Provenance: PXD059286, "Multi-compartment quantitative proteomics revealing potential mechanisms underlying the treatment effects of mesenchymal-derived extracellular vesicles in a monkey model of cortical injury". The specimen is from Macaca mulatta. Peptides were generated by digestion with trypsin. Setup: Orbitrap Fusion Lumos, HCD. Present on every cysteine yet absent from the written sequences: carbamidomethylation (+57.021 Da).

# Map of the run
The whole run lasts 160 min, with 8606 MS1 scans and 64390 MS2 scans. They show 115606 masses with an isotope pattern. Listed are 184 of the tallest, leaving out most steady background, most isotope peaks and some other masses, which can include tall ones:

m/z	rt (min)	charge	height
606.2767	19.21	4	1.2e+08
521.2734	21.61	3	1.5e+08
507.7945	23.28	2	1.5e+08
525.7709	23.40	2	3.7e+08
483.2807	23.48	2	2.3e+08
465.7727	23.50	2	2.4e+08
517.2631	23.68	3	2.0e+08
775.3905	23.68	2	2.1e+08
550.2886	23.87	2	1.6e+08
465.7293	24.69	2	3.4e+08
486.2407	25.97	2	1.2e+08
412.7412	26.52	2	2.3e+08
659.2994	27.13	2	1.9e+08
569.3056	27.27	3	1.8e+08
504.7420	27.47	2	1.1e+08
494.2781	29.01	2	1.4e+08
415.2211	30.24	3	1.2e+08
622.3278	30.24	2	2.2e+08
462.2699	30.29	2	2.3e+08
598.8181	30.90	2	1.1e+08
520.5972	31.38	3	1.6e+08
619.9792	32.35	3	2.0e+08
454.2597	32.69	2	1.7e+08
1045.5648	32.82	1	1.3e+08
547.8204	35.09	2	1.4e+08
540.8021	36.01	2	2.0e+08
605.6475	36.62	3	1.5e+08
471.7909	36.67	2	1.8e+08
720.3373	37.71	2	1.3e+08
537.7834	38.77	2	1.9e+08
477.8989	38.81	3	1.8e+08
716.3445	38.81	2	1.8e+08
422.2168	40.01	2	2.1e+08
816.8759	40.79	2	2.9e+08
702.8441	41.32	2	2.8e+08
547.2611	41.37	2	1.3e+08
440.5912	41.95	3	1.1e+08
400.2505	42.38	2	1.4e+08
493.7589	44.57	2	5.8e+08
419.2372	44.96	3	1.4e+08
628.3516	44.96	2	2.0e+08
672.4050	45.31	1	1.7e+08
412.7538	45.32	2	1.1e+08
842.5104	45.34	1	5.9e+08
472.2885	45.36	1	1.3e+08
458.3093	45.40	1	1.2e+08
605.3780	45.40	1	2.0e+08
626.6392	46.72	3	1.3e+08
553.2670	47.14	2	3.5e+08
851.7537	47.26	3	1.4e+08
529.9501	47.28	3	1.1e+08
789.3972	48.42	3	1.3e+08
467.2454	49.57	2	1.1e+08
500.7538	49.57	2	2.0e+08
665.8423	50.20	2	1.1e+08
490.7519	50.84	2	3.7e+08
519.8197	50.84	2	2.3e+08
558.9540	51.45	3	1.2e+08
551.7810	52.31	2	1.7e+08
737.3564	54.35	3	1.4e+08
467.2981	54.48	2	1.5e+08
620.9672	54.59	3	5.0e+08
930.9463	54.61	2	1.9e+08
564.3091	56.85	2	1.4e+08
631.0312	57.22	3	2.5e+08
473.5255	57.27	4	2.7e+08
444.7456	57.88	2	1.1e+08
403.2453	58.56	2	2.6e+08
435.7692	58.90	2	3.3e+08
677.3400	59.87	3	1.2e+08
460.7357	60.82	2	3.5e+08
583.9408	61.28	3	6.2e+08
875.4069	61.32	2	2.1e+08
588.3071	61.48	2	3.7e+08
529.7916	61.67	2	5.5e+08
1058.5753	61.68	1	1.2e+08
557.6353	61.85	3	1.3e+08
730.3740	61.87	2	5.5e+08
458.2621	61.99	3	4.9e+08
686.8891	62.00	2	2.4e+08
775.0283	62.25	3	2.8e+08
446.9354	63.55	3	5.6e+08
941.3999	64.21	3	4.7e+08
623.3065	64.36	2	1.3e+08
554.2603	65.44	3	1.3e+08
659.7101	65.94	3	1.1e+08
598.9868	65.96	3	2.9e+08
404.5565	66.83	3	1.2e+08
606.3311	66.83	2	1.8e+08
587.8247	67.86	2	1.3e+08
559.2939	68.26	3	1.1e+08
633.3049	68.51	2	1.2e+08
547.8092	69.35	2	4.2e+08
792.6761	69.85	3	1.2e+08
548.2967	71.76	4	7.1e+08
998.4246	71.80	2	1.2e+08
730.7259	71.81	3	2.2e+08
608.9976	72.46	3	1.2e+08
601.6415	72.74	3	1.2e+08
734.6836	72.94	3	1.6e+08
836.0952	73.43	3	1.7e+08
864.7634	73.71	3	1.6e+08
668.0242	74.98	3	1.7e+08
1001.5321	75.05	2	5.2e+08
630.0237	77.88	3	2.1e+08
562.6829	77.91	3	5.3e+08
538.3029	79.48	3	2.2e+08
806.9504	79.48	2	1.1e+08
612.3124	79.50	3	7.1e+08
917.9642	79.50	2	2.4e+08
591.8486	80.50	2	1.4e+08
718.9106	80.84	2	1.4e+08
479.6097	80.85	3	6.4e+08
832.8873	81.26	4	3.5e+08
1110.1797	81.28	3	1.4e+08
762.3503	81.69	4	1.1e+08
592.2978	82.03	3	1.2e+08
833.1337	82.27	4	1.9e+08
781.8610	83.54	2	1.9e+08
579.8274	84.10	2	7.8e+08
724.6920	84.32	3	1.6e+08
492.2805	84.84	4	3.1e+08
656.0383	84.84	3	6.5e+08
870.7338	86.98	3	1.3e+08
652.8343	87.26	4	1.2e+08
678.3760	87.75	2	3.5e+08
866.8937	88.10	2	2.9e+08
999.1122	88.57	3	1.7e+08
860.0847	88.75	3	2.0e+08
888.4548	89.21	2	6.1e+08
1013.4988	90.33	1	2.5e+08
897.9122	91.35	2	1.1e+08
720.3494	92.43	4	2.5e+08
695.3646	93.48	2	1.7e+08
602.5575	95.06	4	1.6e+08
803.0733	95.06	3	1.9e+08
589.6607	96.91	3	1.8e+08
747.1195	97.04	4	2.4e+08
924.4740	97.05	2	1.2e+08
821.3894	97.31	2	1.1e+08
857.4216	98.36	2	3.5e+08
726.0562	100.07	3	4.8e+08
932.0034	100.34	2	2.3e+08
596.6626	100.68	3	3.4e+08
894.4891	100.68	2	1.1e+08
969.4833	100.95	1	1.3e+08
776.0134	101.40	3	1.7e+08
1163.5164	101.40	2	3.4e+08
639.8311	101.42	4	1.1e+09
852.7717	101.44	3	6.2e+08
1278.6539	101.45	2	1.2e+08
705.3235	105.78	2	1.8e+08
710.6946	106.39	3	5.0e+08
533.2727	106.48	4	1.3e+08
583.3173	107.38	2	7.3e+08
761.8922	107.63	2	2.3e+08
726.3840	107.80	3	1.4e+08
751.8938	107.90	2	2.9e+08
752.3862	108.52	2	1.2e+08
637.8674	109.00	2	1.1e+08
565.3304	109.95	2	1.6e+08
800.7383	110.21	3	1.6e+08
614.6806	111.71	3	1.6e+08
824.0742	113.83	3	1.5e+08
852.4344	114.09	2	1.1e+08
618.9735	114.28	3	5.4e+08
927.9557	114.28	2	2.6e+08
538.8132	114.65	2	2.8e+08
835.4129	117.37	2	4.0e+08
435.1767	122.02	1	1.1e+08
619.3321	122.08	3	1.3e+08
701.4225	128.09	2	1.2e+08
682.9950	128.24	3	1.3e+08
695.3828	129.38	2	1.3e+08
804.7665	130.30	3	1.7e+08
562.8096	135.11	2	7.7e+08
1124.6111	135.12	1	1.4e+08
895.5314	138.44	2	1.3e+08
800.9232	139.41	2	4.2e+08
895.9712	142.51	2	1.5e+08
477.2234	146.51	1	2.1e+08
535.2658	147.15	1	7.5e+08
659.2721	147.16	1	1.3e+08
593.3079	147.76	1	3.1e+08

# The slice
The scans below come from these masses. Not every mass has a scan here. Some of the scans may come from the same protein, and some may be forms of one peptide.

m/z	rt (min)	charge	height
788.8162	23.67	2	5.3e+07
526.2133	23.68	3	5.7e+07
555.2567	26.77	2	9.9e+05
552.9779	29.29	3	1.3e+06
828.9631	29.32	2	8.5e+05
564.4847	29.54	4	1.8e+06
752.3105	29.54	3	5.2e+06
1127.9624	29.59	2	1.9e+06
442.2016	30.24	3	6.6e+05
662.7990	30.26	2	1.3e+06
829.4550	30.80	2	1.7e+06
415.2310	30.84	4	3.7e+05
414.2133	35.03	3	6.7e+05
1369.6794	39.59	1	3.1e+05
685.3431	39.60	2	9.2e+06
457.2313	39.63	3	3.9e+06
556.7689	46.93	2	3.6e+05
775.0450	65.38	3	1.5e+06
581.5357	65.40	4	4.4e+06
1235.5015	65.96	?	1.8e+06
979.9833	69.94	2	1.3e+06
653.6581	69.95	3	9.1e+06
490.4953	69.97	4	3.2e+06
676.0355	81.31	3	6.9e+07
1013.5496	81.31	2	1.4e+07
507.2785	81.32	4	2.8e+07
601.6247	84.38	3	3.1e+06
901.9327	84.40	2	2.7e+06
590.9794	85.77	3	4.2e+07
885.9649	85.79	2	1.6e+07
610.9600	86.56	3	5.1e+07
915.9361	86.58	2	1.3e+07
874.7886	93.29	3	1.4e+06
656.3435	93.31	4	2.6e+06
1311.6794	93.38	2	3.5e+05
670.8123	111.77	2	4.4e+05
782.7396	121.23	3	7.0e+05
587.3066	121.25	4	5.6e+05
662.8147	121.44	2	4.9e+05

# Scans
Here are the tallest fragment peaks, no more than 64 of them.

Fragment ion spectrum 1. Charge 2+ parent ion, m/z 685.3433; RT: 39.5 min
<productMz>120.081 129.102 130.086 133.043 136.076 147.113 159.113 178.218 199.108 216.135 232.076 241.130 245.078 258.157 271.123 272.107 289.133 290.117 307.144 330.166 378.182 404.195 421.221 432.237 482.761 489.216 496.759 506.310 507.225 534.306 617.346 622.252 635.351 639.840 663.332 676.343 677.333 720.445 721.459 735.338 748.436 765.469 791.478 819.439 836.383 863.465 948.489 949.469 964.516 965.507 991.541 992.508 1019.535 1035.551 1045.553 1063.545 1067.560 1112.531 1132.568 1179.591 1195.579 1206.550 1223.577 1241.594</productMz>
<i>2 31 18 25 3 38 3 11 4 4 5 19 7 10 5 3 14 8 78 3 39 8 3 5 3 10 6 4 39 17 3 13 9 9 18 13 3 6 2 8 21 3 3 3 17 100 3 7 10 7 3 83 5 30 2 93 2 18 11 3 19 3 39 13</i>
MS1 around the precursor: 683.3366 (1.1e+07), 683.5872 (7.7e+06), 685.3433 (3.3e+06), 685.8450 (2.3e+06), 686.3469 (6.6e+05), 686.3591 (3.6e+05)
Annotated peaks: 147.113 y1+, 307.144 y2+, 378.182 y3+, 507.225 y4+, 622.252 y5+, 735.338 y6+, 836.383 y7+, 949.469 y8+, 1112.531 y9+, 258.157 b2+, 421.221 b3+, 534.306 b4+, 635.351 b5+, 748.436 b6+, 863.465 b7+, 432.237 b7++, 992.508 b8+, 496.759 b8++, 1063.545 b9+, 1223.577 b10+, 129.102 y1-H2O+, 130.086 y1-NH3+, 289.133 y2-H2O+, 290.117 y2-NH3+, 489.216 y4-H2O+, 241.130 b2-NH3+, 404.195 b3-NH3+, 617.346 b5-H2O+, 1206.550 b10-NH3+, 506.310 a4+, 720.445 a6+, 964.516 a8+, 1035.551 a9+, 1195.579 a10+, 676.343 p-H2O++, 232.076 internal AC, 245.078 internal DE, 330.166 internal TLD, 133.043 imm. C(cam), 136.076 imm. Y
Possible sequences: {"TRYITLDEACK": "very high"}
Protein: Complement C3 (C3, H9EXI6)

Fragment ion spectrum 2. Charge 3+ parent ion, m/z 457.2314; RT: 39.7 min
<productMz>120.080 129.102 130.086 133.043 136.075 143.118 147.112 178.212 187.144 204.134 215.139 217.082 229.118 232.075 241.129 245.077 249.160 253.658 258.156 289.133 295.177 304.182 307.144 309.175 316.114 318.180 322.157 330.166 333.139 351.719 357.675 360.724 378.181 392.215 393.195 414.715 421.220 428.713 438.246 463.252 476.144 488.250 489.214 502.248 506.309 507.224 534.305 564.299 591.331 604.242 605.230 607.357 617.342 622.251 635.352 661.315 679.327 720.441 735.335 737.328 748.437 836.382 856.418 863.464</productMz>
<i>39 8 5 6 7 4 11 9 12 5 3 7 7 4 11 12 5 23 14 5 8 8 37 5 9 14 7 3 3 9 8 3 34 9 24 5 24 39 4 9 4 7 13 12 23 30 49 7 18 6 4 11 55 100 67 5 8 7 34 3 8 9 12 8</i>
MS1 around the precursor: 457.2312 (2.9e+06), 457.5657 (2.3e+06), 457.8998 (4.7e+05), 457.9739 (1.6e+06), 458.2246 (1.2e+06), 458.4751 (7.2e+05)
Same neutral mass as scan 1, in a different charge state and at about the same time. Recurring here: that scan's b7+, y1+, y2+, y3+, y4+, y5+, y6+ and y7+.
Annotated peaks: 147.112 y1+, 307.144 y2+, 378.181 y3+, 507.224 y4+, 622.251 y5+, 735.335 y6+, 836.382 y7+, 258.156 b2+, 421.220 b3+, 534.305 b4+, 635.352 b5+, 318.180 b5++, 748.437 b6+, 863.464 b7+, 129.102 y1-H2O+, 130.086 y1-NH3+, 289.133 y2-H2O+, 489.214 y4-H2O+, 604.242 y5-H2O+, 605.230 y5-NH3+, 241.129 b2-NH3+, 617.342 b5-H2O+, 309.175 b5-H2O++, 506.309 a4+, 607.357 a5+, 720.441 a6+, 187.144 internal IT-CO, 215.139 internal IT, 217.082 internal DE-CO, 229.118 internal LD, 232.075 internal AC, 245.077 internal DE, 316.114 internal DEA, 330.166 internal TLD, 476.144 internal DEAC, 133.043 imm. C(cam), 136.075 imm. Y
Possible sequences: {"TRYITLDEACK": "very high"}
Protein: Complement C3 (C3, H9EXI6)
Another precursor seems to contribute: HRHPDAAAFFDTASTGK (4+, m/z 457.97): 204.134 y2+, 392.215 y4+, 463.252 y5+, 564.299 y6+, 679.327 y7+, 856.418 b8+

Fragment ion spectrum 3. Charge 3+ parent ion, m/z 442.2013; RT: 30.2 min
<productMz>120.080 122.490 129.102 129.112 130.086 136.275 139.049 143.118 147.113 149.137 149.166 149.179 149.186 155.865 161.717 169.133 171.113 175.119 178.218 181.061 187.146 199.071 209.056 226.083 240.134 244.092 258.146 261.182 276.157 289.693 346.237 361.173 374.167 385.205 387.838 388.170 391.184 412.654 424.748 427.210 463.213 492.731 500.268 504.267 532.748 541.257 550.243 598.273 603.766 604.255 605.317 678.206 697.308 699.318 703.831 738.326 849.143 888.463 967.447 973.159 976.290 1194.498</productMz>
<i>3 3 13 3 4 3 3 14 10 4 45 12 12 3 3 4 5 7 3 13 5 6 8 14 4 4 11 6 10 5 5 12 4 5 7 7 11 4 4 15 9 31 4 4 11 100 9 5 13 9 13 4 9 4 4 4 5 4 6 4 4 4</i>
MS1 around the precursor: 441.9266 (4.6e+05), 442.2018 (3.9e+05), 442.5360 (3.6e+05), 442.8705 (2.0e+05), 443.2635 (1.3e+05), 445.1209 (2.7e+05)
Annotated peaks: 175.119 y1+, 463.213 y3+, 550.243 y4+, 697.308 y5+, 427.210 y6++, 492.731 y7++, 541.257 y8++, 361.173 y8+++, 598.273 y9++, 244.092 b2+, 532.748 y8-NH3++, 226.083 b2-H2O+, 385.205 internal PMR, 120.080 imm. F
Possible sequences: {"ENPMRFSCQR": "very high"}
Protein: Complement C3 (C3, H9EXI6)

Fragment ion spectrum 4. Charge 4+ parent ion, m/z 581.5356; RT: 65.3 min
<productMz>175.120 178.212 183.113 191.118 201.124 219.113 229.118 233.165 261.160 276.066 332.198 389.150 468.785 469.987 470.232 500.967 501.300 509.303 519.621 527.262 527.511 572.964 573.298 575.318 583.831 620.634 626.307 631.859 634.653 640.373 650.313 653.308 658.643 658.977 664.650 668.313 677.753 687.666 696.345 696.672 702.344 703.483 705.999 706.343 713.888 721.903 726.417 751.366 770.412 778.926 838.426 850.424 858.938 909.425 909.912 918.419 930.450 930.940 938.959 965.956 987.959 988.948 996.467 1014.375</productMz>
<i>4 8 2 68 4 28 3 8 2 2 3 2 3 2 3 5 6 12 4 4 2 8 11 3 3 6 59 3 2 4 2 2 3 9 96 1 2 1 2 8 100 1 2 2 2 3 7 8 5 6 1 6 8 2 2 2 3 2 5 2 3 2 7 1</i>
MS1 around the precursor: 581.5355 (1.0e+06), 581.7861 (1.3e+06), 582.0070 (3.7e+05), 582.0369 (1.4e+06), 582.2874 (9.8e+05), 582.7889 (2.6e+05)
Annotated peaks: 175.120 y1+, 468.785 y7++, 583.831 y9++, 640.373 y10++, 721.903 y11++, 778.926 y12++, 519.621 y12+++, 858.938 y13++, 572.964 y13+++, 938.959 y14++, 626.307 y14+++, 996.467 y15++, 664.650 y15+++, 702.344 y16+++, 751.366 y17+++, 219.113 b2+, 332.198 b3+, 575.318 y9-NH3++, 631.859 y10-NH3++, 770.412 y12-NH3++, 850.424 y13-NH3++, 930.450 y14-NH3++, 987.959 y15-NH3++, 191.118 a2+, 201.124 internal LD-CO, 229.118 internal LD, 233.165 internal FL-CO, 261.160 internal FL, 276.066 internal DC, 389.150 internal LDC, 573.298 y13+++ iso1
Possible sequences: {"AFLDCCNYITELRRQHAR": "very high"}
Protein: Complement C3 (C3, H9EXI6)

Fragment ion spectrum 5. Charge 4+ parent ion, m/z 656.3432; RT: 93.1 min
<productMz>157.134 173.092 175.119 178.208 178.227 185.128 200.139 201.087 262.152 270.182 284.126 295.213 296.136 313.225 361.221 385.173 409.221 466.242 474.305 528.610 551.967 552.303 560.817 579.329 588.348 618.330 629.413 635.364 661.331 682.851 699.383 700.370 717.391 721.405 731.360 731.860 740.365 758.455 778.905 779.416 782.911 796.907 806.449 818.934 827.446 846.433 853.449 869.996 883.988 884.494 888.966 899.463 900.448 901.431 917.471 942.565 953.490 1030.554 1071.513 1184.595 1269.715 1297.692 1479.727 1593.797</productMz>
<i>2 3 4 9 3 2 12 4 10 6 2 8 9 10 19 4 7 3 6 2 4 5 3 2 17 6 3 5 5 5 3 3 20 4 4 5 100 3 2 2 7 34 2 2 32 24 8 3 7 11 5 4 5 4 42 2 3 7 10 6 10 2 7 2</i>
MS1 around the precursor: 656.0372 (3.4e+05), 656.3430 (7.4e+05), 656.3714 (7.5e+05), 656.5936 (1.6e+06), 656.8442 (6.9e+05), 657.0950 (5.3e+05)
Annotated peaks: 175.119 y1+, 262.152 y2+, 361.221 y3+, 474.305 y4+, 588.348 y5+, 717.391 y6+, 846.433 y7+, 917.471 y8+, 1030.554 y9+, 296.136 b3+, 409.221 b4+, 466.242 b5+, 579.329 b6+, 560.817 b11++, 618.330 b12++, 682.851 b13++, 1479.727 b14+, 740.365 b14++, 796.907 b15++, 853.449 b16++, 888.966 b17++, 953.490 b18++, 699.383 y6-H2O+, 700.370 y6-NH3+, 899.463 y8-H2O+, 900.448 y8-NH3+, 552.303 b11-NH3++, 731.360 b14-H2O++, 157.134 internal LA-CO, 173.092 internal AE-CO, 185.128 internal LA, 201.087 internal AE, 731.860 b14-H2O++ iso1
Possible sequences: {"ASHLGLARSNLDEDIIAEENIVSR": "very high"}
Protein: Complement C3 (C3, H9EXI6)
Another precursor seems to contribute: AKLPDATPTELAELVNKR (3+, m/z 656.04): 200.139 b2+, 313.225 b3+, 629.413 y5+, 758.455 y6+, 1269.715 y11+

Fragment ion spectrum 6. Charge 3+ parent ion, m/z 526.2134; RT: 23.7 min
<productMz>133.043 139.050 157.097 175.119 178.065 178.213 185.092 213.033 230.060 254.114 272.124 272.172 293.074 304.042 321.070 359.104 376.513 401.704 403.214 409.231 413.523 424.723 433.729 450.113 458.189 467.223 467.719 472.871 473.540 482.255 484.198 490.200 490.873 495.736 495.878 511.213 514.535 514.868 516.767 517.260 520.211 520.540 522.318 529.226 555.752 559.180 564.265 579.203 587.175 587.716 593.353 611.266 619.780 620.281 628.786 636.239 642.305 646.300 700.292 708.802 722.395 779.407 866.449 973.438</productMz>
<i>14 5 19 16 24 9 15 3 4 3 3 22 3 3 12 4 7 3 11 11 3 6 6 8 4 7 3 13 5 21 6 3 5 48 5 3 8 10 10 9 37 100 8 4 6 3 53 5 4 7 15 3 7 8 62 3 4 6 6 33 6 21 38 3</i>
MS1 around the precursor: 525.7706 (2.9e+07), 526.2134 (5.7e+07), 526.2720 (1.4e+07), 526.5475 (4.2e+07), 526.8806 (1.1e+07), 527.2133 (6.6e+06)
Annotated peaks: 175.119 y1+, 403.214 y3+, 517.260 y4+, 646.300 y5+, 401.704 y6++, 467.223 y7++, 495.736 y8++, 564.265 y9++, 376.513 y9+++, 628.786 y10++, 708.802 y11++, 472.871 y11+++, 321.070 b2+, 450.113 b3+, 587.175 b4+, 587.716 b9++, 636.239 b10++, 973.438 y8-NH3+, 555.752 y9-NH3++, 619.780 y10-H2O++, 700.292 y11-NH3++, 579.203 b9-NH3++, 133.043 a1+, 293.074 a2+, 559.180 a4+, 520.211 p-H2O+++, 520.540 p-NH3+++, 620.281 y10-H2O++ iso1
Possible sequences: {"CCEHGMRENPMR": "very high"}
Protein: Complement C3 (C3, H9EXI6)
Another precursor seems to contribute: SPSGEALHPR (2+, m/z 525.77): 185.092 b2+, 272.124 b3+, 272.172 y2+, 409.231 y3+, 458.189 b5+, 522.318 y4+, 529.226 b6+, 593.353 y5+, 722.395 y6+, 866.449 y8+

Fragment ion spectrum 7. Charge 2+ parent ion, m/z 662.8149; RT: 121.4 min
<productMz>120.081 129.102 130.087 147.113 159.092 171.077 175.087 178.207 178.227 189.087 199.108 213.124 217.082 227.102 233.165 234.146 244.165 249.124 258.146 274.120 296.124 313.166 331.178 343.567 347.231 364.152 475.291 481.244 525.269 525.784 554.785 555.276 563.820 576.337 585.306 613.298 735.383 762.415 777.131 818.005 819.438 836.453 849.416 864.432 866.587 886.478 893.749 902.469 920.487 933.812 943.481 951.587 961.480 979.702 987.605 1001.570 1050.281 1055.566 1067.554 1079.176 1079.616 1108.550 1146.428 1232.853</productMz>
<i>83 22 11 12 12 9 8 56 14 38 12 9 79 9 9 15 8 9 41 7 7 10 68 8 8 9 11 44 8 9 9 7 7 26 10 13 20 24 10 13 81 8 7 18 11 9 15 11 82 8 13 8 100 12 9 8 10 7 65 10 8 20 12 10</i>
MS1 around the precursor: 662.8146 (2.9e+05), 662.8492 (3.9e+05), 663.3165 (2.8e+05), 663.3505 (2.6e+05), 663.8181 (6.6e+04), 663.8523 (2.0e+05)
Annotated peaks: 147.113 y1+, 735.383 y5+, 864.432 y6+, 961.480 y7+, 481.244 y7++, 1108.550 y8+, 217.082 b2+, 364.152 b3+, 129.102 y1-H2O+, 130.087 y1-NH3+, 331.178 y2-H2O+, 189.087 a2+, 613.298 internal PESWL, 120.081 imm. F, 159.092 imm. W
Possible sequences: {"SEFPESWLW(+15.99)K": "low", "SEFPESW(+15.99)LWK": "very low"}
The peaks do not settle the modification site.
Protein: Complement C3 (C3, H9EXI6), if the peptide is right

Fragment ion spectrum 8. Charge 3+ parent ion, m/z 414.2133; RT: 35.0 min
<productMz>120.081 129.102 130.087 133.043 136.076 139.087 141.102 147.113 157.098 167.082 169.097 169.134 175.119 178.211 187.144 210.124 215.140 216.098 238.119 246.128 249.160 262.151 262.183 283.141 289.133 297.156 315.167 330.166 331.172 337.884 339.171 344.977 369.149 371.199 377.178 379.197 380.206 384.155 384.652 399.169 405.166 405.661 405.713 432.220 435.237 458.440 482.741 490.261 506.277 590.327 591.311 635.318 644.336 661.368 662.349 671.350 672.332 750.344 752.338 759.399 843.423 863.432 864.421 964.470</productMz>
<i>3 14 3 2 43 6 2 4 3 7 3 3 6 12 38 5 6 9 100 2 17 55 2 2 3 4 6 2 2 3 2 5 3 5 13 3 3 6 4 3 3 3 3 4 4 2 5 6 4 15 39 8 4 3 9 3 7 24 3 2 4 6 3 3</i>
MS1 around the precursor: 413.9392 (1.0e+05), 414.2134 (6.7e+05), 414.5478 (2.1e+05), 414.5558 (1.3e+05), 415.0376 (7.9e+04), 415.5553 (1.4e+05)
Annotated peaks: 147.113 y1+, 435.237 y3+, 506.277 y4+, 635.318 y5+, 750.344 y6+, 863.432 y7+, 432.220 y7++, 964.470 y8+, 482.741 y8++, 129.102 y1-H2O+, 130.087 y1-NH3+, 249.160 a2+, 330.166 internal TLD, 133.043 imm. C(cam), 136.076 imm. Y
Possible sequences: {"YITLDEACKK": "very high"}
Protein: Complement C3 (C3, H9EXI6)

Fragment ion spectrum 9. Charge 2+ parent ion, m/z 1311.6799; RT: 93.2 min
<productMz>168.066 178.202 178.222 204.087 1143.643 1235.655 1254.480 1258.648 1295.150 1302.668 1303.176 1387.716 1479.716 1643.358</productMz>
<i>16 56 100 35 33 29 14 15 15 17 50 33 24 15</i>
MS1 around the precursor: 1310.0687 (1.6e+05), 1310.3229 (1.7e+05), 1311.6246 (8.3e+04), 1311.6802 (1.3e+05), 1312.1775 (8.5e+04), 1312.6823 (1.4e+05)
Annotated peaks: 1143.643 y10+, 1258.648 y11+, 1387.716 y12+, 1235.655 b12+, 1479.716 b14+, 1302.668 p-H2O++, 1303.176 p-NH3++
Possible sequences: {"ASHLGLARSNLDEDIIAEENIVSR": "low"}
Protein: Complement C3 (C3, H9EXI6), if the peptide is right

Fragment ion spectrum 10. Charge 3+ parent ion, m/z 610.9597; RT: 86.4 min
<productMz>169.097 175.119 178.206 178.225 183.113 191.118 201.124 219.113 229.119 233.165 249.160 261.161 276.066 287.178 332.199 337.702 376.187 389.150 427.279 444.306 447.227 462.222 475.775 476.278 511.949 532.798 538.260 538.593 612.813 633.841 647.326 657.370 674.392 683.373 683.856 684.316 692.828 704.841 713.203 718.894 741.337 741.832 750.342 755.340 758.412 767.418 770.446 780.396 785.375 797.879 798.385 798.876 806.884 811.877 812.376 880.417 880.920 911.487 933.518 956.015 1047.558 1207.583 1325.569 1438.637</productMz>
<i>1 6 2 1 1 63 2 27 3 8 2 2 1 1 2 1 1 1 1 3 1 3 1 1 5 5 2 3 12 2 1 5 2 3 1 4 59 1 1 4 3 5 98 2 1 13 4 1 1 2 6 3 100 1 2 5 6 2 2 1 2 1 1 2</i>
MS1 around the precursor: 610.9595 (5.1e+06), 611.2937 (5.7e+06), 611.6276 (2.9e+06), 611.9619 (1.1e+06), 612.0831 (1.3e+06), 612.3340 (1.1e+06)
Relative to scan 4, the neutral mass is about 492.26 Da lighter. Recurring here: that scan's b2+, b3+ and y1+. Moved by the same mass, divided by the ion's charge: scan 4's y9++ to 337.702 (y5++ here), y11++ to 475.775 (y7++ here), y12++ to 532.798 (y8++ here), y13++ to 612.813 (y9++ here), y14++ to 692.828 (y10++ here).
Annotated peaks: 175.119 y1+, 444.306 y3+, 287.178 y4++, 674.392 y5+, 337.702 y5++, 475.775 y7++, 532.798 y8++, 612.813 y9++, 692.828 y10++, 750.342 y11++, 806.884 y12++, 538.260 y12+++, 880.417 y13++, 219.113 b2+, 332.199 b3+, 447.227 b4+, 427.279 y3-NH3+, 657.370 y5-NH3+, 933.518 y7-NH3+, 1047.558 y8-NH3+, 1207.583 y9-NH3+, 684.316 y10-NH3++, 741.337 y11-H2O++, 741.832 y11-NH3++, 797.879 y12-H2O++, 191.118 a2+, 201.124 internal LD-CO, 229.119 internal LD, 233.165 internal FL-CO, 261.161 internal FL, 276.066 internal DC, 376.187 internal FLD, 389.150 internal LDC, 476.278 y7++ iso1, 538.593 y12+++ iso1, 880.920 y13++ iso1
Possible sequences: {"AFLDCCNYITELRR": "very high"}
Protein: Complement C3 (C3, H9EXI6)

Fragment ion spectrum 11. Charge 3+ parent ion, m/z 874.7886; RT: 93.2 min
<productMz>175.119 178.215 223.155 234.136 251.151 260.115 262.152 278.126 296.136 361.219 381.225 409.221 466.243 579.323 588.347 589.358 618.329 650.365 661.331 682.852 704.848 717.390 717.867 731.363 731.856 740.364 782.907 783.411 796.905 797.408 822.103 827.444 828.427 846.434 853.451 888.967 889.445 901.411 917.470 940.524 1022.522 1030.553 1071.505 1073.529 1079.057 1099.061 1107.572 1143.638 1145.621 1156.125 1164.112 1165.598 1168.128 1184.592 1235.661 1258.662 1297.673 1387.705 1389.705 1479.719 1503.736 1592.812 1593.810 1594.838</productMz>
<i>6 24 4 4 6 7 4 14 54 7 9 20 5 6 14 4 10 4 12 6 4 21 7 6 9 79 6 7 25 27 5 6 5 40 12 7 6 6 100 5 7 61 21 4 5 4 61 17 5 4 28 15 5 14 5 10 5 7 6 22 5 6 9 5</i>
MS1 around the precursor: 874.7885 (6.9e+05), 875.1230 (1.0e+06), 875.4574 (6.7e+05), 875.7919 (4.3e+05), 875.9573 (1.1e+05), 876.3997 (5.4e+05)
Same neutral mass as scan 5, at another charge and at about the same time. Shared peaks include scan 5's y1+, y2+, y3+, y5+, y6+, y7+, y8+ and y9+.
Annotated peaks: 175.119 y1+, 262.152 y2+, 361.219 y3+, 588.347 y5+, 717.390 y6+, 846.434 y7+, 917.470 y8+, 1030.553 y9+, 1143.638 y10+, 1258.662 y11+, 1387.705 y12+, 1022.522 y18++, 1079.057 y19++, 1107.572 y20++, 1164.112 y21++, 822.103 y22+++, 296.136 b3+, 409.221 b4+, 466.243 b5+, 579.323 b6+, 650.365 b7+, 1235.661 b12+, 618.329 b12++, 682.852 b13++, 1479.719 b14+, 740.364 b14++, 1592.812 b15+, 796.905 b15++, 853.451 b16++, 888.967 b17++, 828.427 y7-H2O+, 1099.061 y20-NH3++, 278.126 b3-H2O+, 731.363 b14-H2O++, 731.856 b14-NH3++, 381.225 a4+, 223.155 internal HL-CO, 251.151 internal HL, 797.408 b15++ iso1, 1593.810 b15+ iso1
Possible sequences: {"ASHLGLARSNLDEDIIAEENIVSR": "very high"}
Protein: Complement C3 (C3, H9EXI6)

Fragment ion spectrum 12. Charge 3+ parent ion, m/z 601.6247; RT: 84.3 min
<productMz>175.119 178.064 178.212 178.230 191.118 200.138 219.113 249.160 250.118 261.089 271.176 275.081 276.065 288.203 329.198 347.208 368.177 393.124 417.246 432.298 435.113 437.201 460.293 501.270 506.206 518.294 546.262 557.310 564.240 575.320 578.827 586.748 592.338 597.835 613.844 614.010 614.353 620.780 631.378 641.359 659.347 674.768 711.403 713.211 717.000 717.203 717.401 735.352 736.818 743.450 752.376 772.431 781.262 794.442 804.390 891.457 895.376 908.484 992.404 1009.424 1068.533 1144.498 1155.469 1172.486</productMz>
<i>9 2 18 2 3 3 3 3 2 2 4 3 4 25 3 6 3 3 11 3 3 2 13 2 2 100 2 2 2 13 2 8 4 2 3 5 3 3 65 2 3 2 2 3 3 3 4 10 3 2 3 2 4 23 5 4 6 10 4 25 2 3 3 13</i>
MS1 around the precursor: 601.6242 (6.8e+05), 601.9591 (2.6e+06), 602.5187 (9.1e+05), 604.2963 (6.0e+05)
Annotated peaks: 175.119 y1+, 288.203 y2+, 417.246 y3+, 518.294 y4+, 631.378 y5+, 794.442 y6+, 908.484 y7+, 200.138 b2+, 347.208 b3+, 460.293 b4+, 575.320 b5+, 735.352 b6+, 368.177 b6++, 895.376 b7+, 1009.424 b8+, 1172.486 b9+, 586.748 b9++, 271.176 y2-NH3+, 501.270 y4-NH3+, 614.353 y5-NH3+, 891.457 y7-NH3+, 329.198 b3-H2O+, 557.310 b5-H2O+, 992.404 b8-NH3+, 1155.469 b9-NH3+, 432.298 a4+, 1144.498 a9+, 191.118 internal AF-CO, 219.113 internal AF, 275.081 internal CN, 276.065 internal DC, 435.113 internal CCN
Possible sequences: {"KAFLDCCNYITELR": "very high"}
Protein: Complement C3 (C3, H9EXI6)

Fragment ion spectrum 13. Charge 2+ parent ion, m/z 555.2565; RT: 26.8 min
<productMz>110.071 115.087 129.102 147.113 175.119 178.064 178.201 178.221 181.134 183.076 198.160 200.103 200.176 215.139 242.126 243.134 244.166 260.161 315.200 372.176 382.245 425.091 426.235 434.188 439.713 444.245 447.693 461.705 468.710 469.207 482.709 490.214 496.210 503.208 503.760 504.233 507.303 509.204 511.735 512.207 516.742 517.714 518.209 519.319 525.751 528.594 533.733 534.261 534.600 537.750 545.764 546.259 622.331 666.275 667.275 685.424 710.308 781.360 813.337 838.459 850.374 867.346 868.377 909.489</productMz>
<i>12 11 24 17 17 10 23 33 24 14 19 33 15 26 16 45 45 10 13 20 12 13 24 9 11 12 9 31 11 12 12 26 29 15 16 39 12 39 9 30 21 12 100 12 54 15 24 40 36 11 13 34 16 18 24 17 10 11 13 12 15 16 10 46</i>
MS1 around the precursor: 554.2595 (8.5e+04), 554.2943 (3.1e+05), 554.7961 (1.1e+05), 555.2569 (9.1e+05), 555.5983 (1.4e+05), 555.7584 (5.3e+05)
Annotated peaks: 147.113 y1+, 244.166 y2+, 315.200 y3+, 444.245 y4+, 685.424 y6+, 434.188 y7++, 243.134 b2+, 425.091 b3+, 666.275 b5+, 129.102 y1-H2O+, 426.235 y4-H2O+, 215.139 a2+, 546.259 p-H2O++
Possible sequences: {"IEELKEAPK plus an iron(III) ion in place of three protons (+52.911 Da), site not determined": "high"}
Protein: Complement C3 (C3, H9EXI6)

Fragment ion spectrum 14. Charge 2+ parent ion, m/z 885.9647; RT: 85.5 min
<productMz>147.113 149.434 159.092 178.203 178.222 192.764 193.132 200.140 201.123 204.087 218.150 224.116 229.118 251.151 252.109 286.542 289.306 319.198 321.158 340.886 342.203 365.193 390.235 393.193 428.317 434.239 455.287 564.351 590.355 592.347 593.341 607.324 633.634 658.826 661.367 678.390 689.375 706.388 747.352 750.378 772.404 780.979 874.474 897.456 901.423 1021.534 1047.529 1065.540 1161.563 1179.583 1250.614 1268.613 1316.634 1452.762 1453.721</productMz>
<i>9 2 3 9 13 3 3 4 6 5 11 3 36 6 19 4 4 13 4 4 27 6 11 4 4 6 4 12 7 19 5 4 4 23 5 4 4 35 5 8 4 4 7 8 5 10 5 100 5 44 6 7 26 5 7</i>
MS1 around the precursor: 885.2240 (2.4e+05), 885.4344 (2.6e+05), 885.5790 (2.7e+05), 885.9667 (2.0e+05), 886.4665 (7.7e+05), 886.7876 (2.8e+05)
Annotated peaks: 147.113 y1+, 218.150 y2+, 319.198 y3+, 390.235 y4+, 590.355 y6+, 750.378 y7+, 897.456 y8+, 1065.540 y10+, 1179.583 y11+, 1316.634 y12+, 658.826 y12++, 229.118 b2+, 342.203 b3+, 455.287 b4+, 592.347 b5+, 706.388 b6+, 874.474 b8+, 1268.613 b11+, 200.140 y2-H2O+, 1047.529 y10-H2O+, 1161.563 y11-H2O+, 1250.614 b11-H2O+, 201.123 a2+, 564.351 a5+, 678.390 a6+, 224.116 internal HN-CO, 251.151 internal LH, 252.109 internal HN, 365.193 internal LHN
Possible sequences: {"VELLHNPAFCSLATAK": "very high"}
Protein: Complement C3 (C3, H9EXI6)

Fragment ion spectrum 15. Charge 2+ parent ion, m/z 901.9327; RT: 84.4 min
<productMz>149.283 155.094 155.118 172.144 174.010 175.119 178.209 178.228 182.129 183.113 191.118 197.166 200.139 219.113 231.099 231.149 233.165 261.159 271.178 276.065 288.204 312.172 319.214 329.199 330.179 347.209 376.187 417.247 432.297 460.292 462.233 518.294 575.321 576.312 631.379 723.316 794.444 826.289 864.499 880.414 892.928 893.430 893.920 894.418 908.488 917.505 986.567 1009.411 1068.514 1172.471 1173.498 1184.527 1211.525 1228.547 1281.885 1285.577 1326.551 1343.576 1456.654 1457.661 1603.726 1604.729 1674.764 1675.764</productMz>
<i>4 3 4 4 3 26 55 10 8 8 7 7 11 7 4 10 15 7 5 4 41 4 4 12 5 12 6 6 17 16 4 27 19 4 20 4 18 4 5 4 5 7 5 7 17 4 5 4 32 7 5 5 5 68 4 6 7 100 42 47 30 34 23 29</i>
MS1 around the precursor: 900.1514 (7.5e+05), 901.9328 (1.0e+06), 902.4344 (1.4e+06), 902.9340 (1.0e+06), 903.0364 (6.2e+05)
The same neutral mass as scan 12, at another charge and at about the same time. The peaks in common include that scan's b5+, y1+, y2+, y3+, y4+, y5+, y6+ and y7+.
Annotated peaks: 175.119 y1+, 288.204 y2+, 417.247 y3+, 518.294 y4+, 631.379 y5+, 794.444 y6+, 908.488 y7+, 1068.514 y8+, 1228.547 y9+, 1343.576 y10+, 1456.654 y11+, 1603.726 y12+, 1674.764 y13+, 200.139 b2+, 347.209 b3+, 460.292 b4+, 575.321 b5+, 1285.577 b10+, 271.178 y2-NH3+, 1211.525 y9-NH3+, 1326.551 y10-NH3+, 182.129 b2-H2O+, 183.113 b2-NH3+, 329.199 b3-H2O+, 330.179 b3-NH3+, 172.144 a2+, 319.214 a3+, 432.297 a4+, 892.928 p-H2O++, 191.118 internal AF-CO, 219.113 internal AF, 231.099 internal TE, 233.165 internal FL-CO, 261.159 internal FL, 276.065 internal DC, 376.187 internal FLD, 893.430 p-H2O++ iso1, 1457.661 y11+ iso1, 1604.729 y12+ iso1, 1675.764 y13+ iso1
Possible sequences: {"KAFLDCCNYITELR": "very high"}
Protein: Complement C3 (C3, H9EXI6)

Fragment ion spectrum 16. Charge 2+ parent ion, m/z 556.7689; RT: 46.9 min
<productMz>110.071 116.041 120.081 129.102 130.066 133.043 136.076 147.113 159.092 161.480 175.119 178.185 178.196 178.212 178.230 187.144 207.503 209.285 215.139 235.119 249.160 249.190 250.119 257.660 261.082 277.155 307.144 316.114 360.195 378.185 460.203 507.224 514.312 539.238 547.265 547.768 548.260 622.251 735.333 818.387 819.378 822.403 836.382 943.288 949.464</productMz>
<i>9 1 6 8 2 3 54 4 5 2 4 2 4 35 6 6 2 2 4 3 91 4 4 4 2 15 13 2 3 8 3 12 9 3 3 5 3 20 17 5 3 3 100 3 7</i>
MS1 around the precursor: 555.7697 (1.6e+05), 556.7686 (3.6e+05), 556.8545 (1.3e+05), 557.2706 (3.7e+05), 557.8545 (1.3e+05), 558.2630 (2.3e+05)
Relative to scan 8, this peptide measures about 128.09 Da lighter. Shared peaks include scan 8's y1+. Shifted by that mass: scan 8's y3+ to 307.144 (y2+ here), y4+ to 378.185 (y3+ here), y5+ to 507.224 (y4+ here), y6+ to 622.251 (y5+ here), y7+ to 735.333 (y6+ here).
Annotated peaks: 147.113 y1+, 307.144 y2+, 378.185 y3+, 507.224 y4+, 622.251 y5+, 735.333 y6+, 836.382 y7+, 949.464 y8+, 277.155 b2+, 129.102 y1-H2O+, 360.195 b3-H2O+, 249.160 a2+, 547.768 p-H2O++, 548.260 p-NH3++, 187.144 internal IT-CO, 215.139 internal IT, 316.114 internal DEA, 133.043 imm. C(cam), 136.076 imm. Y
Possible sequences: {"YITLDEACK": "very high"}
Protein: Complement C3 (C3, H9EXI6)

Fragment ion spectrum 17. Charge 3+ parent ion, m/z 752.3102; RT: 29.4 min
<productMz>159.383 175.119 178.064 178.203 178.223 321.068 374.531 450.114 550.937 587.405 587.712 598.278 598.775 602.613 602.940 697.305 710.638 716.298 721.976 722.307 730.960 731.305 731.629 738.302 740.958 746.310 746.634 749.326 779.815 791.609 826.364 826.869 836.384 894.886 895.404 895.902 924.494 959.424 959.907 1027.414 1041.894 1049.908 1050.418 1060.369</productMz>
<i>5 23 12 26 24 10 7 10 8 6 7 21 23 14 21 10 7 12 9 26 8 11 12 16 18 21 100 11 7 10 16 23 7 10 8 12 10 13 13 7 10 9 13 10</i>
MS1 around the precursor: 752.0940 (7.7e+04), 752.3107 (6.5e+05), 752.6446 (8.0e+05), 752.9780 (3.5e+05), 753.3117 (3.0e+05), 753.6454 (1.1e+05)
Relative to scan 6, the neutral mass is about 678.29 Da heavier. Recurring here: that scan's b2+, b3+, b9++ and y1+.
Annotated peaks: 175.119 y1+, 697.305 y5+, 598.278 y9++, 321.068 b2+, 450.114 b3+, 1060.369 b8+, 587.712 b9++, 779.815 b12++, 836.384 y6-NH3+, 826.364 y13-NH3++, 894.886 y14-NH3++, 959.424 y15-NH3++, 746.310 p-H2O+++, 746.634 p-NH3+++, 598.775 y9++ iso1, 826.869 y13-NH3++ iso1
Possible sequences: {"CCEHGMRENPMRFSCQR": "high"}
Protein: Complement C3 (C3, H9EXI6)

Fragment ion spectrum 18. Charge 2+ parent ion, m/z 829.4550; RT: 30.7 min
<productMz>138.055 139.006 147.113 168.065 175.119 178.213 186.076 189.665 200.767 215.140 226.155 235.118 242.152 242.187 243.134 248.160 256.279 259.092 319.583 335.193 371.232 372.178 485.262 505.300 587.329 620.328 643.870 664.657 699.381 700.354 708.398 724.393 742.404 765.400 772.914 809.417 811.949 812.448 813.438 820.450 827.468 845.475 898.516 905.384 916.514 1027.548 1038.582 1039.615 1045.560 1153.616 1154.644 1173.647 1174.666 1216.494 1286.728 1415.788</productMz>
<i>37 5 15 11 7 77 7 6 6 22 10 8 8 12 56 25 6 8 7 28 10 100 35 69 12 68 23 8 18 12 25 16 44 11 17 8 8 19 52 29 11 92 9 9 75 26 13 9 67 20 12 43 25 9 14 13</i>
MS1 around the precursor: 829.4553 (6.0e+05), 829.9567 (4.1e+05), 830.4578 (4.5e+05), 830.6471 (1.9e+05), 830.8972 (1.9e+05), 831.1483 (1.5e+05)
Relative to scan 13, this peptide measures about 548.40 Da heavier. Shared peaks include scan 13's b2+ and y1+. Moved by the same mass, divided by the ion's charge: scan 13's y7++ to 708.398 (y13++ here).
Annotated peaks: 147.113 y1+, 248.160 y2+, 335.193 y3+, 505.300 y5+, 620.328 y6+, 845.475 y8+, 916.514 y9+, 1045.560 y10+, 1173.647 y11+, 587.329 y11++, 1286.728 y12+, 643.870 y12++, 1415.788 y13+, 708.398 y13++, 772.914 y14++, 243.134 b2+, 372.178 b3+, 485.262 b4+, 742.404 b6+, 813.438 b7+, 1038.582 b9+, 1153.616 b10+, 827.468 y8-H2O+, 1027.548 y10-H2O+, 699.381 y13-H2O++, 724.393 b6-H2O+, 215.140 a2+, 820.450 p-H2O++, 226.155 internal PK, 242.187 internal LK, 259.092 internal EE, 371.232 internal ELK
Possible sequences: {"IEELKEAPKN(+0.98)GISTK": "very high"}
Protein: Complement C3 (C3, H9EXI6)

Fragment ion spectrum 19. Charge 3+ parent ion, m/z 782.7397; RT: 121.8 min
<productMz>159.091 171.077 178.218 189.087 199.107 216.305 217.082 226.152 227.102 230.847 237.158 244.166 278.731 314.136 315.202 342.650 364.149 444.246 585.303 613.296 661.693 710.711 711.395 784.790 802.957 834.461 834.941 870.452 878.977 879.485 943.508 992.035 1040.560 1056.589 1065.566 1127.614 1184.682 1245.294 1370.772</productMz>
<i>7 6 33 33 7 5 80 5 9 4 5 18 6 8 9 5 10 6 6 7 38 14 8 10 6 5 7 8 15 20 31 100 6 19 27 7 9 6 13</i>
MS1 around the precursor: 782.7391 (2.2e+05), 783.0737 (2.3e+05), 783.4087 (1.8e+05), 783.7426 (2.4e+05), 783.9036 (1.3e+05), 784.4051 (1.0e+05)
Compared with scan 13, this peptide measures about 1236.70 Da heavier. Recurring here: scan 13's y2+, y3+ and y4+.
Annotated peaks: 244.166 y2+, 315.202 y3+, 444.246 y4+, 943.508 y8+, 1056.589 y9+, 1184.682 y10+, 1370.772 y11+, 878.977 y14++, 992.035 y16++, 661.693 y16+++, 1065.566 y17++, 710.711 y17+++, 217.082 b2+, 364.149 b3+, 189.087 a2+, 199.107 internal PE-CO, 227.102 internal PE, 314.136 internal PES, 613.296 internal PESWL, 159.091 imm. W, 879.485 y14++ iso1
Possible sequences: {"SEFPESWLWKIEELKEAPK": "very high"}
Protein: Complement C3 (C3, H9EXI6)

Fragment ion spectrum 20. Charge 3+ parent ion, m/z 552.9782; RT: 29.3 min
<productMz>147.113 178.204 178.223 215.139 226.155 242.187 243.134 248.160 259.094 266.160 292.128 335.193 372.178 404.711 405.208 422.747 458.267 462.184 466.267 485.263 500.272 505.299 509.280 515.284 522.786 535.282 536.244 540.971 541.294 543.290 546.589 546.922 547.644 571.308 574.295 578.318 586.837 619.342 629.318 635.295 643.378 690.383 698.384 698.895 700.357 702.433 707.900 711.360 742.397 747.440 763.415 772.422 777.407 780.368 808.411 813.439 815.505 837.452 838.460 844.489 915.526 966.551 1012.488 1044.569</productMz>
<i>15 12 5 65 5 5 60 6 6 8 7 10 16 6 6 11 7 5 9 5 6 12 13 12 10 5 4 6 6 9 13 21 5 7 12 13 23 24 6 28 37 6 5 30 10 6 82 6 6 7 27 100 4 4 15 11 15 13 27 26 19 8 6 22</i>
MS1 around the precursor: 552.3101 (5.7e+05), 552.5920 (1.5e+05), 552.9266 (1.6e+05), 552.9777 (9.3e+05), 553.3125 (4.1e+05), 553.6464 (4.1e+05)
Relative to scan 18, the neutral mass is about 0.98 Da lighter. Shared peaks include scan 18's b3+, b4+, b6+, b7+, y1+, y2+, y3+ and y5+. Moved by the same mass, divided by the ion's charge: that scan's y6+ to 619.342, y8+ to 844.489, y9+ to 915.526, y10+ to 1044.569, y11++ to 586.837.
Annotated peaks: 147.113 y1+, 248.160 y2+, 335.193 y3+, 505.299 y5+, 619.342 y6+, 747.440 y7+, 844.489 y8+, 422.747 y8++, 915.526 y9+, 458.267 y9++, 1044.569 y10+, 522.786 y10++, 586.837 y11++, 643.378 y12++, 707.900 y13++, 772.422 y14++, 515.284 y14+++, 243.134 b2+, 372.178 b3+, 485.263 b4+, 742.397 b6+, 813.439 b7+, 578.318 y11-NH3++, 698.895 y13-H2O++, 763.415 y14-H2O++, 215.139 a2+, 226.155 internal PK, 242.187 internal LK, 259.094 internal EE, 500.272 internal EELK
Possible sequences: {"IEELKEAPKNGISTK": "very high"}
Protein: Complement C3 (C3, H9EXI6)

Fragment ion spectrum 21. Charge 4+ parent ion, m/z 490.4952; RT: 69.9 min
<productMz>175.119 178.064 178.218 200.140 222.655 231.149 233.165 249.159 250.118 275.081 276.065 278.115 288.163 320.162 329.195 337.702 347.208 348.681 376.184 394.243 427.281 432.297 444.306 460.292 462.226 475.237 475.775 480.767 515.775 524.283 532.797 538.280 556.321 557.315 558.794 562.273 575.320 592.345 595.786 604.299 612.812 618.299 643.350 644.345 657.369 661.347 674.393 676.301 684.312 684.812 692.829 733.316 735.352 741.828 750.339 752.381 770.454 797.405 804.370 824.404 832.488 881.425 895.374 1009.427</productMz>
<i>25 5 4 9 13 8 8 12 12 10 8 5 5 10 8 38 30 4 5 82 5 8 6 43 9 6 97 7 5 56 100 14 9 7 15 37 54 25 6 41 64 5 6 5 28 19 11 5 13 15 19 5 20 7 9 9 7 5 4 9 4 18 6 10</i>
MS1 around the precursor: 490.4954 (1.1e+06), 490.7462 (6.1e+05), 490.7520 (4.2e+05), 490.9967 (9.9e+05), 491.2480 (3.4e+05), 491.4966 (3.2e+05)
Compared with scan 10, the neutral mass is about 128.09 Da heavier. The peaks in common include that scan's y3+, y5+, y5++, y7++, y8++, y9++, y10++ and y11++. Moved by the same mass: scan 10's b2+ to 347.208 (b3+ here), b3+ to 460.292 (b4+ here), b4+ to 575.320 (b5+ here).
Annotated peaks: 175.119 y1+, 444.306 y3+, 222.655 y3++, 674.393 y5+, 337.702 y5++, 394.243 y6++, 475.775 y7++, 532.797 y8++, 612.812 y9++, 692.829 y10++, 462.226 y10+++, 750.339 y11++, 200.140 b2+, 347.208 b3+, 460.292 b4+, 575.320 b5+, 288.163 b5++, 735.352 b6+, 895.374 b7+, 1009.427 b8+, 427.281 y3-NH3+, 556.321 y4-NH3+, 657.369 y5-NH3+, 770.454 y6-NH3+, 524.283 y8-NH3++, 604.299 y9-NH3++, 684.312 y10-NH3++, 741.828 y11-NH3++, 329.195 b3-H2O+, 557.315 b5-H2O+, 684.812 b11-H2O++, 432.297 a4+, 250.118 internal NY-CO, 275.081 internal CN, 276.065 internal DC, 278.115 internal NY, 376.184 internal FLD
Possible sequences: {"KAFLDCCNYITELRR": "very high"}
Protein: Complement C3 (C3, H9EXI6)

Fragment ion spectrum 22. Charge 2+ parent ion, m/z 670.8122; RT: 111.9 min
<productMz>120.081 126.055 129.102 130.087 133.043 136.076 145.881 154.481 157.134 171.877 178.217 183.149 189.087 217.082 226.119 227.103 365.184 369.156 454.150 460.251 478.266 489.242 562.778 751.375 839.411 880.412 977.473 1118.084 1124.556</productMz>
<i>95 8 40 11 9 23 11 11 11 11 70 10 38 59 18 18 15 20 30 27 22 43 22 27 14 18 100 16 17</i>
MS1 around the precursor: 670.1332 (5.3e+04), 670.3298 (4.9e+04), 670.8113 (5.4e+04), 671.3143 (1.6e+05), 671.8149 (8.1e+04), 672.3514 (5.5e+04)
Relative to scan 19, the neutral mass is about 1005.59 Da lighter. The peaks in common include scan 19's b2+. Shifted by that mass, divided by the ion's charge: that scan's y11+ to 365.184 (y2+ here), y16++ to 489.242 (y7++ here), y17++ to 562.778 (y8++ here).
Annotated peaks: 365.184 y2+, 478.266 y3+, 751.375 y5+, 880.412 y6+, 977.473 y7+, 489.242 y7++, 1124.556 y8+, 562.778 y8++, 217.082 b2+, 129.102 y1-H2O+, 130.087 y1-NH3+, 189.087 a2+, 227.103 internal PE, 120.081 imm. F
Possible sequences: {"SEFPESWLW(+31.99)K": "high"}
Protein: Complement C3 (C3, H9EXI6)

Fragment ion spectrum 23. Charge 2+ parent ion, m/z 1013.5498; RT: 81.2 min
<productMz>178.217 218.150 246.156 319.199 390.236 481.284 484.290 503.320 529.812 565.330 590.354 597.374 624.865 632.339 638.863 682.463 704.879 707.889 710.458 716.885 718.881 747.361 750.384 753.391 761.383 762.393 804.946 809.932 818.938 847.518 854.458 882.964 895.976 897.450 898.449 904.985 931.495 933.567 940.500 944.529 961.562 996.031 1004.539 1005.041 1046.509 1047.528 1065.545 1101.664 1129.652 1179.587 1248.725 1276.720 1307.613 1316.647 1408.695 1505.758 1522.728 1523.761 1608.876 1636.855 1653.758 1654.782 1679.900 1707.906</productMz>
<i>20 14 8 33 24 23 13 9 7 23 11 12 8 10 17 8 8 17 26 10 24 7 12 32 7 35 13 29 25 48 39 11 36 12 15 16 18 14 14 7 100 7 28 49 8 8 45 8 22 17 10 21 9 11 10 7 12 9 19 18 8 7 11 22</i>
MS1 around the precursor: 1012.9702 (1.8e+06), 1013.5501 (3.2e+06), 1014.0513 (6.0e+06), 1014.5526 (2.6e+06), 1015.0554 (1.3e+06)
Compared with scan 14, the neutral mass is about 255.17 Da heavier. Recurring here: scan 14's y3+, y4+, y6+, y7+, y8+, y10+, y11+ and y12+. Shifted by that mass: that scan's b2+ to 484.290 (b4+ here), b3+ to 597.374 (b5+ here), b4+ to 710.458 (b6+ here), b5+ to 847.518 (b7+ here), b6+ to 961.562 (b8+ here).
Annotated peaks: 218.150 y2+, 319.199 y3+, 390.236 y4+, 503.320 y5+, 590.354 y6+, 750.384 y7+, 897.450 y8+, 1065.545 y10+, 1179.587 y11+, 1316.647 y12+, 484.290 b4+, 597.374 b5+, 710.458 b6+, 847.518 b7+, 961.562 b8+, 529.812 b9++, 1129.652 b10+, 565.330 b10++, 1276.720 b11+, 638.863 b11++, 718.881 b12++, 762.393 b13++, 1636.855 b14+, 818.938 b14++, 1707.906 b15+, 854.458 b15++, 904.985 b16++, 940.500 b17++, 1047.528 y10-H2O+, 944.529 b8-NH3+, 753.391 b13-H2O++, 809.932 b14-H2O++, 895.976 b16-H2O++, 931.495 b17-H2O++, 682.463 a6+, 933.567 a8+, 1101.664 a10+, 1248.725 a11+, 1608.876 a14+, 1679.900 a15+, 1004.539 p-H2O++, 1005.041 p-NH3++
Possible sequences: {"VRVELLHNPAFCSLATAK": "very high"}
Protein: Complement C3 (C3, H9EXI6)

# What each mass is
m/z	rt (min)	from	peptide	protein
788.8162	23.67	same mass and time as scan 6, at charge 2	CCEHGMRENPMR	Complement C3 (H9EXI6)
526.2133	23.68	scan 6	CCEHGMRENPMR	Complement C3 (H9EXI6)
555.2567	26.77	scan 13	IEELKEAPK with an iron(III) ion in place of three protons (+52.911 Da) (unlocalised)	Complement C3 (H9EXI6)
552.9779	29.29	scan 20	IEELKEAPKNGISTK	Complement C3 (H9EXI6)
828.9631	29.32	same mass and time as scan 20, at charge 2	IEELKEAPKNGISTK	Complement C3 (H9EXI6)
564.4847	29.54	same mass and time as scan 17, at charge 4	CCEHGMRENPMRFSCQR	Complement C3 (H9EXI6)
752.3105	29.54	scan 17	CCEHGMRENPMRFSCQR	Complement C3 (H9EXI6)
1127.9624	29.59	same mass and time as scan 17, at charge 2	CCEHGMRENPMRFSCQR	Complement C3 (H9EXI6)
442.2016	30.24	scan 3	ENPMRFSCQR	Complement C3 (H9EXI6)
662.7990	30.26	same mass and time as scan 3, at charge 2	ENPMRFSCQR	Complement C3 (H9EXI6)
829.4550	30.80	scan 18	IEELKEAPKN(+0.98)GISTK	Complement C3 (H9EXI6)
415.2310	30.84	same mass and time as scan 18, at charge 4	IEELKEAPKN(+0.98)GISTK	Complement C3 (H9EXI6)
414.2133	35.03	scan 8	YITLDEACKK	Complement C3 (H9EXI6)
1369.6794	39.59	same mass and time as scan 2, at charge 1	TRYITLDEACK	Complement C3 (H9EXI6)
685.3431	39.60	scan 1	TRYITLDEACK	Complement C3 (H9EXI6)
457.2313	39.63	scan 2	TRYITLDEACK	Complement C3 (H9EXI6)
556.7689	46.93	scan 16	YITLDEACK	Complement C3 (H9EXI6)
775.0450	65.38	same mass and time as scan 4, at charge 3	AFLDCCNYITELRRQHAR	Complement C3 (H9EXI6)
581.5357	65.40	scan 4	AFLDCCNYITELRRQHAR	Complement C3 (H9EXI6)
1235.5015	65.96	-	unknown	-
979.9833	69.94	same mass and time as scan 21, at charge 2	KAFLDCCNYITELRR	Complement C3 (H9EXI6)
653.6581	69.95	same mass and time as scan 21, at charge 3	KAFLDCCNYITELRR	Complement C3 (H9EXI6)
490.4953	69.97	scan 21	KAFLDCCNYITELRR	Complement C3 (H9EXI6)
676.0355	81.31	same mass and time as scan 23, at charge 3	VRVELLHNPAFCSLATAK	Complement C3 (H9EXI6)
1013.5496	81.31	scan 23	VRVELLHNPAFCSLATAK	Complement C3 (H9EXI6)
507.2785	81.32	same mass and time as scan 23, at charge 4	VRVELLHNPAFCSLATAK	Complement C3 (H9EXI6)
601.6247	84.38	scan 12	KAFLDCCNYITELR	Complement C3 (H9EXI6)
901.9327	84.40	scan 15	KAFLDCCNYITELR	Complement C3 (H9EXI6)
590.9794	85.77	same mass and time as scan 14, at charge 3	VELLHNPAFCSLATAK	Complement C3 (H9EXI6)
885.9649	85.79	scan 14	VELLHNPAFCSLATAK	Complement C3 (H9EXI6)
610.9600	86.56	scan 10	AFLDCCNYITELRR	Complement C3 (H9EXI6)
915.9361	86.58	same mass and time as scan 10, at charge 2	AFLDCCNYITELRR	Complement C3 (H9EXI6)
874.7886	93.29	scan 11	ASHLGLARSNLDEDIIAEENIVSR	Complement C3 (H9EXI6)
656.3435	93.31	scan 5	ASHLGLARSNLDEDIIAEENIVSR	Complement C3 (H9EXI6)
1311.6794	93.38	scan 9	ASHLGLARSNLDEDIIAEENIVSR (uncertain)	Complement C3 (H9EXI6), if the peptide is right
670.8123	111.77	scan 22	SEFPESWLW(+31.99)K	Complement C3 (H9EXI6)
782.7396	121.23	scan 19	SEFPESWLWKIEELKEAPK	Complement C3 (H9EXI6)
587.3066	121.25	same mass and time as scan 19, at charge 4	SEFPESWLWKIEELKEAPK	Complement C3 (H9EXI6)
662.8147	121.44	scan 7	SEFPESWLW(+15.99)K (uncertain)	Complement C3 (H9EXI6), if the peptide is right

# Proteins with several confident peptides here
- Scans 1, 2, 3, 4, 5, 6, 8, 10, 11, 12, 13, 14, 15, 16, 17, 18, 19, 20, 21, 22 and 23: 17 peptides of Complement C3 (C3, H9EXI6). These scans cover residues 693-709, 711-789 and 862-879 of its 1663 residues. Scans 7 and 9 may belong here too.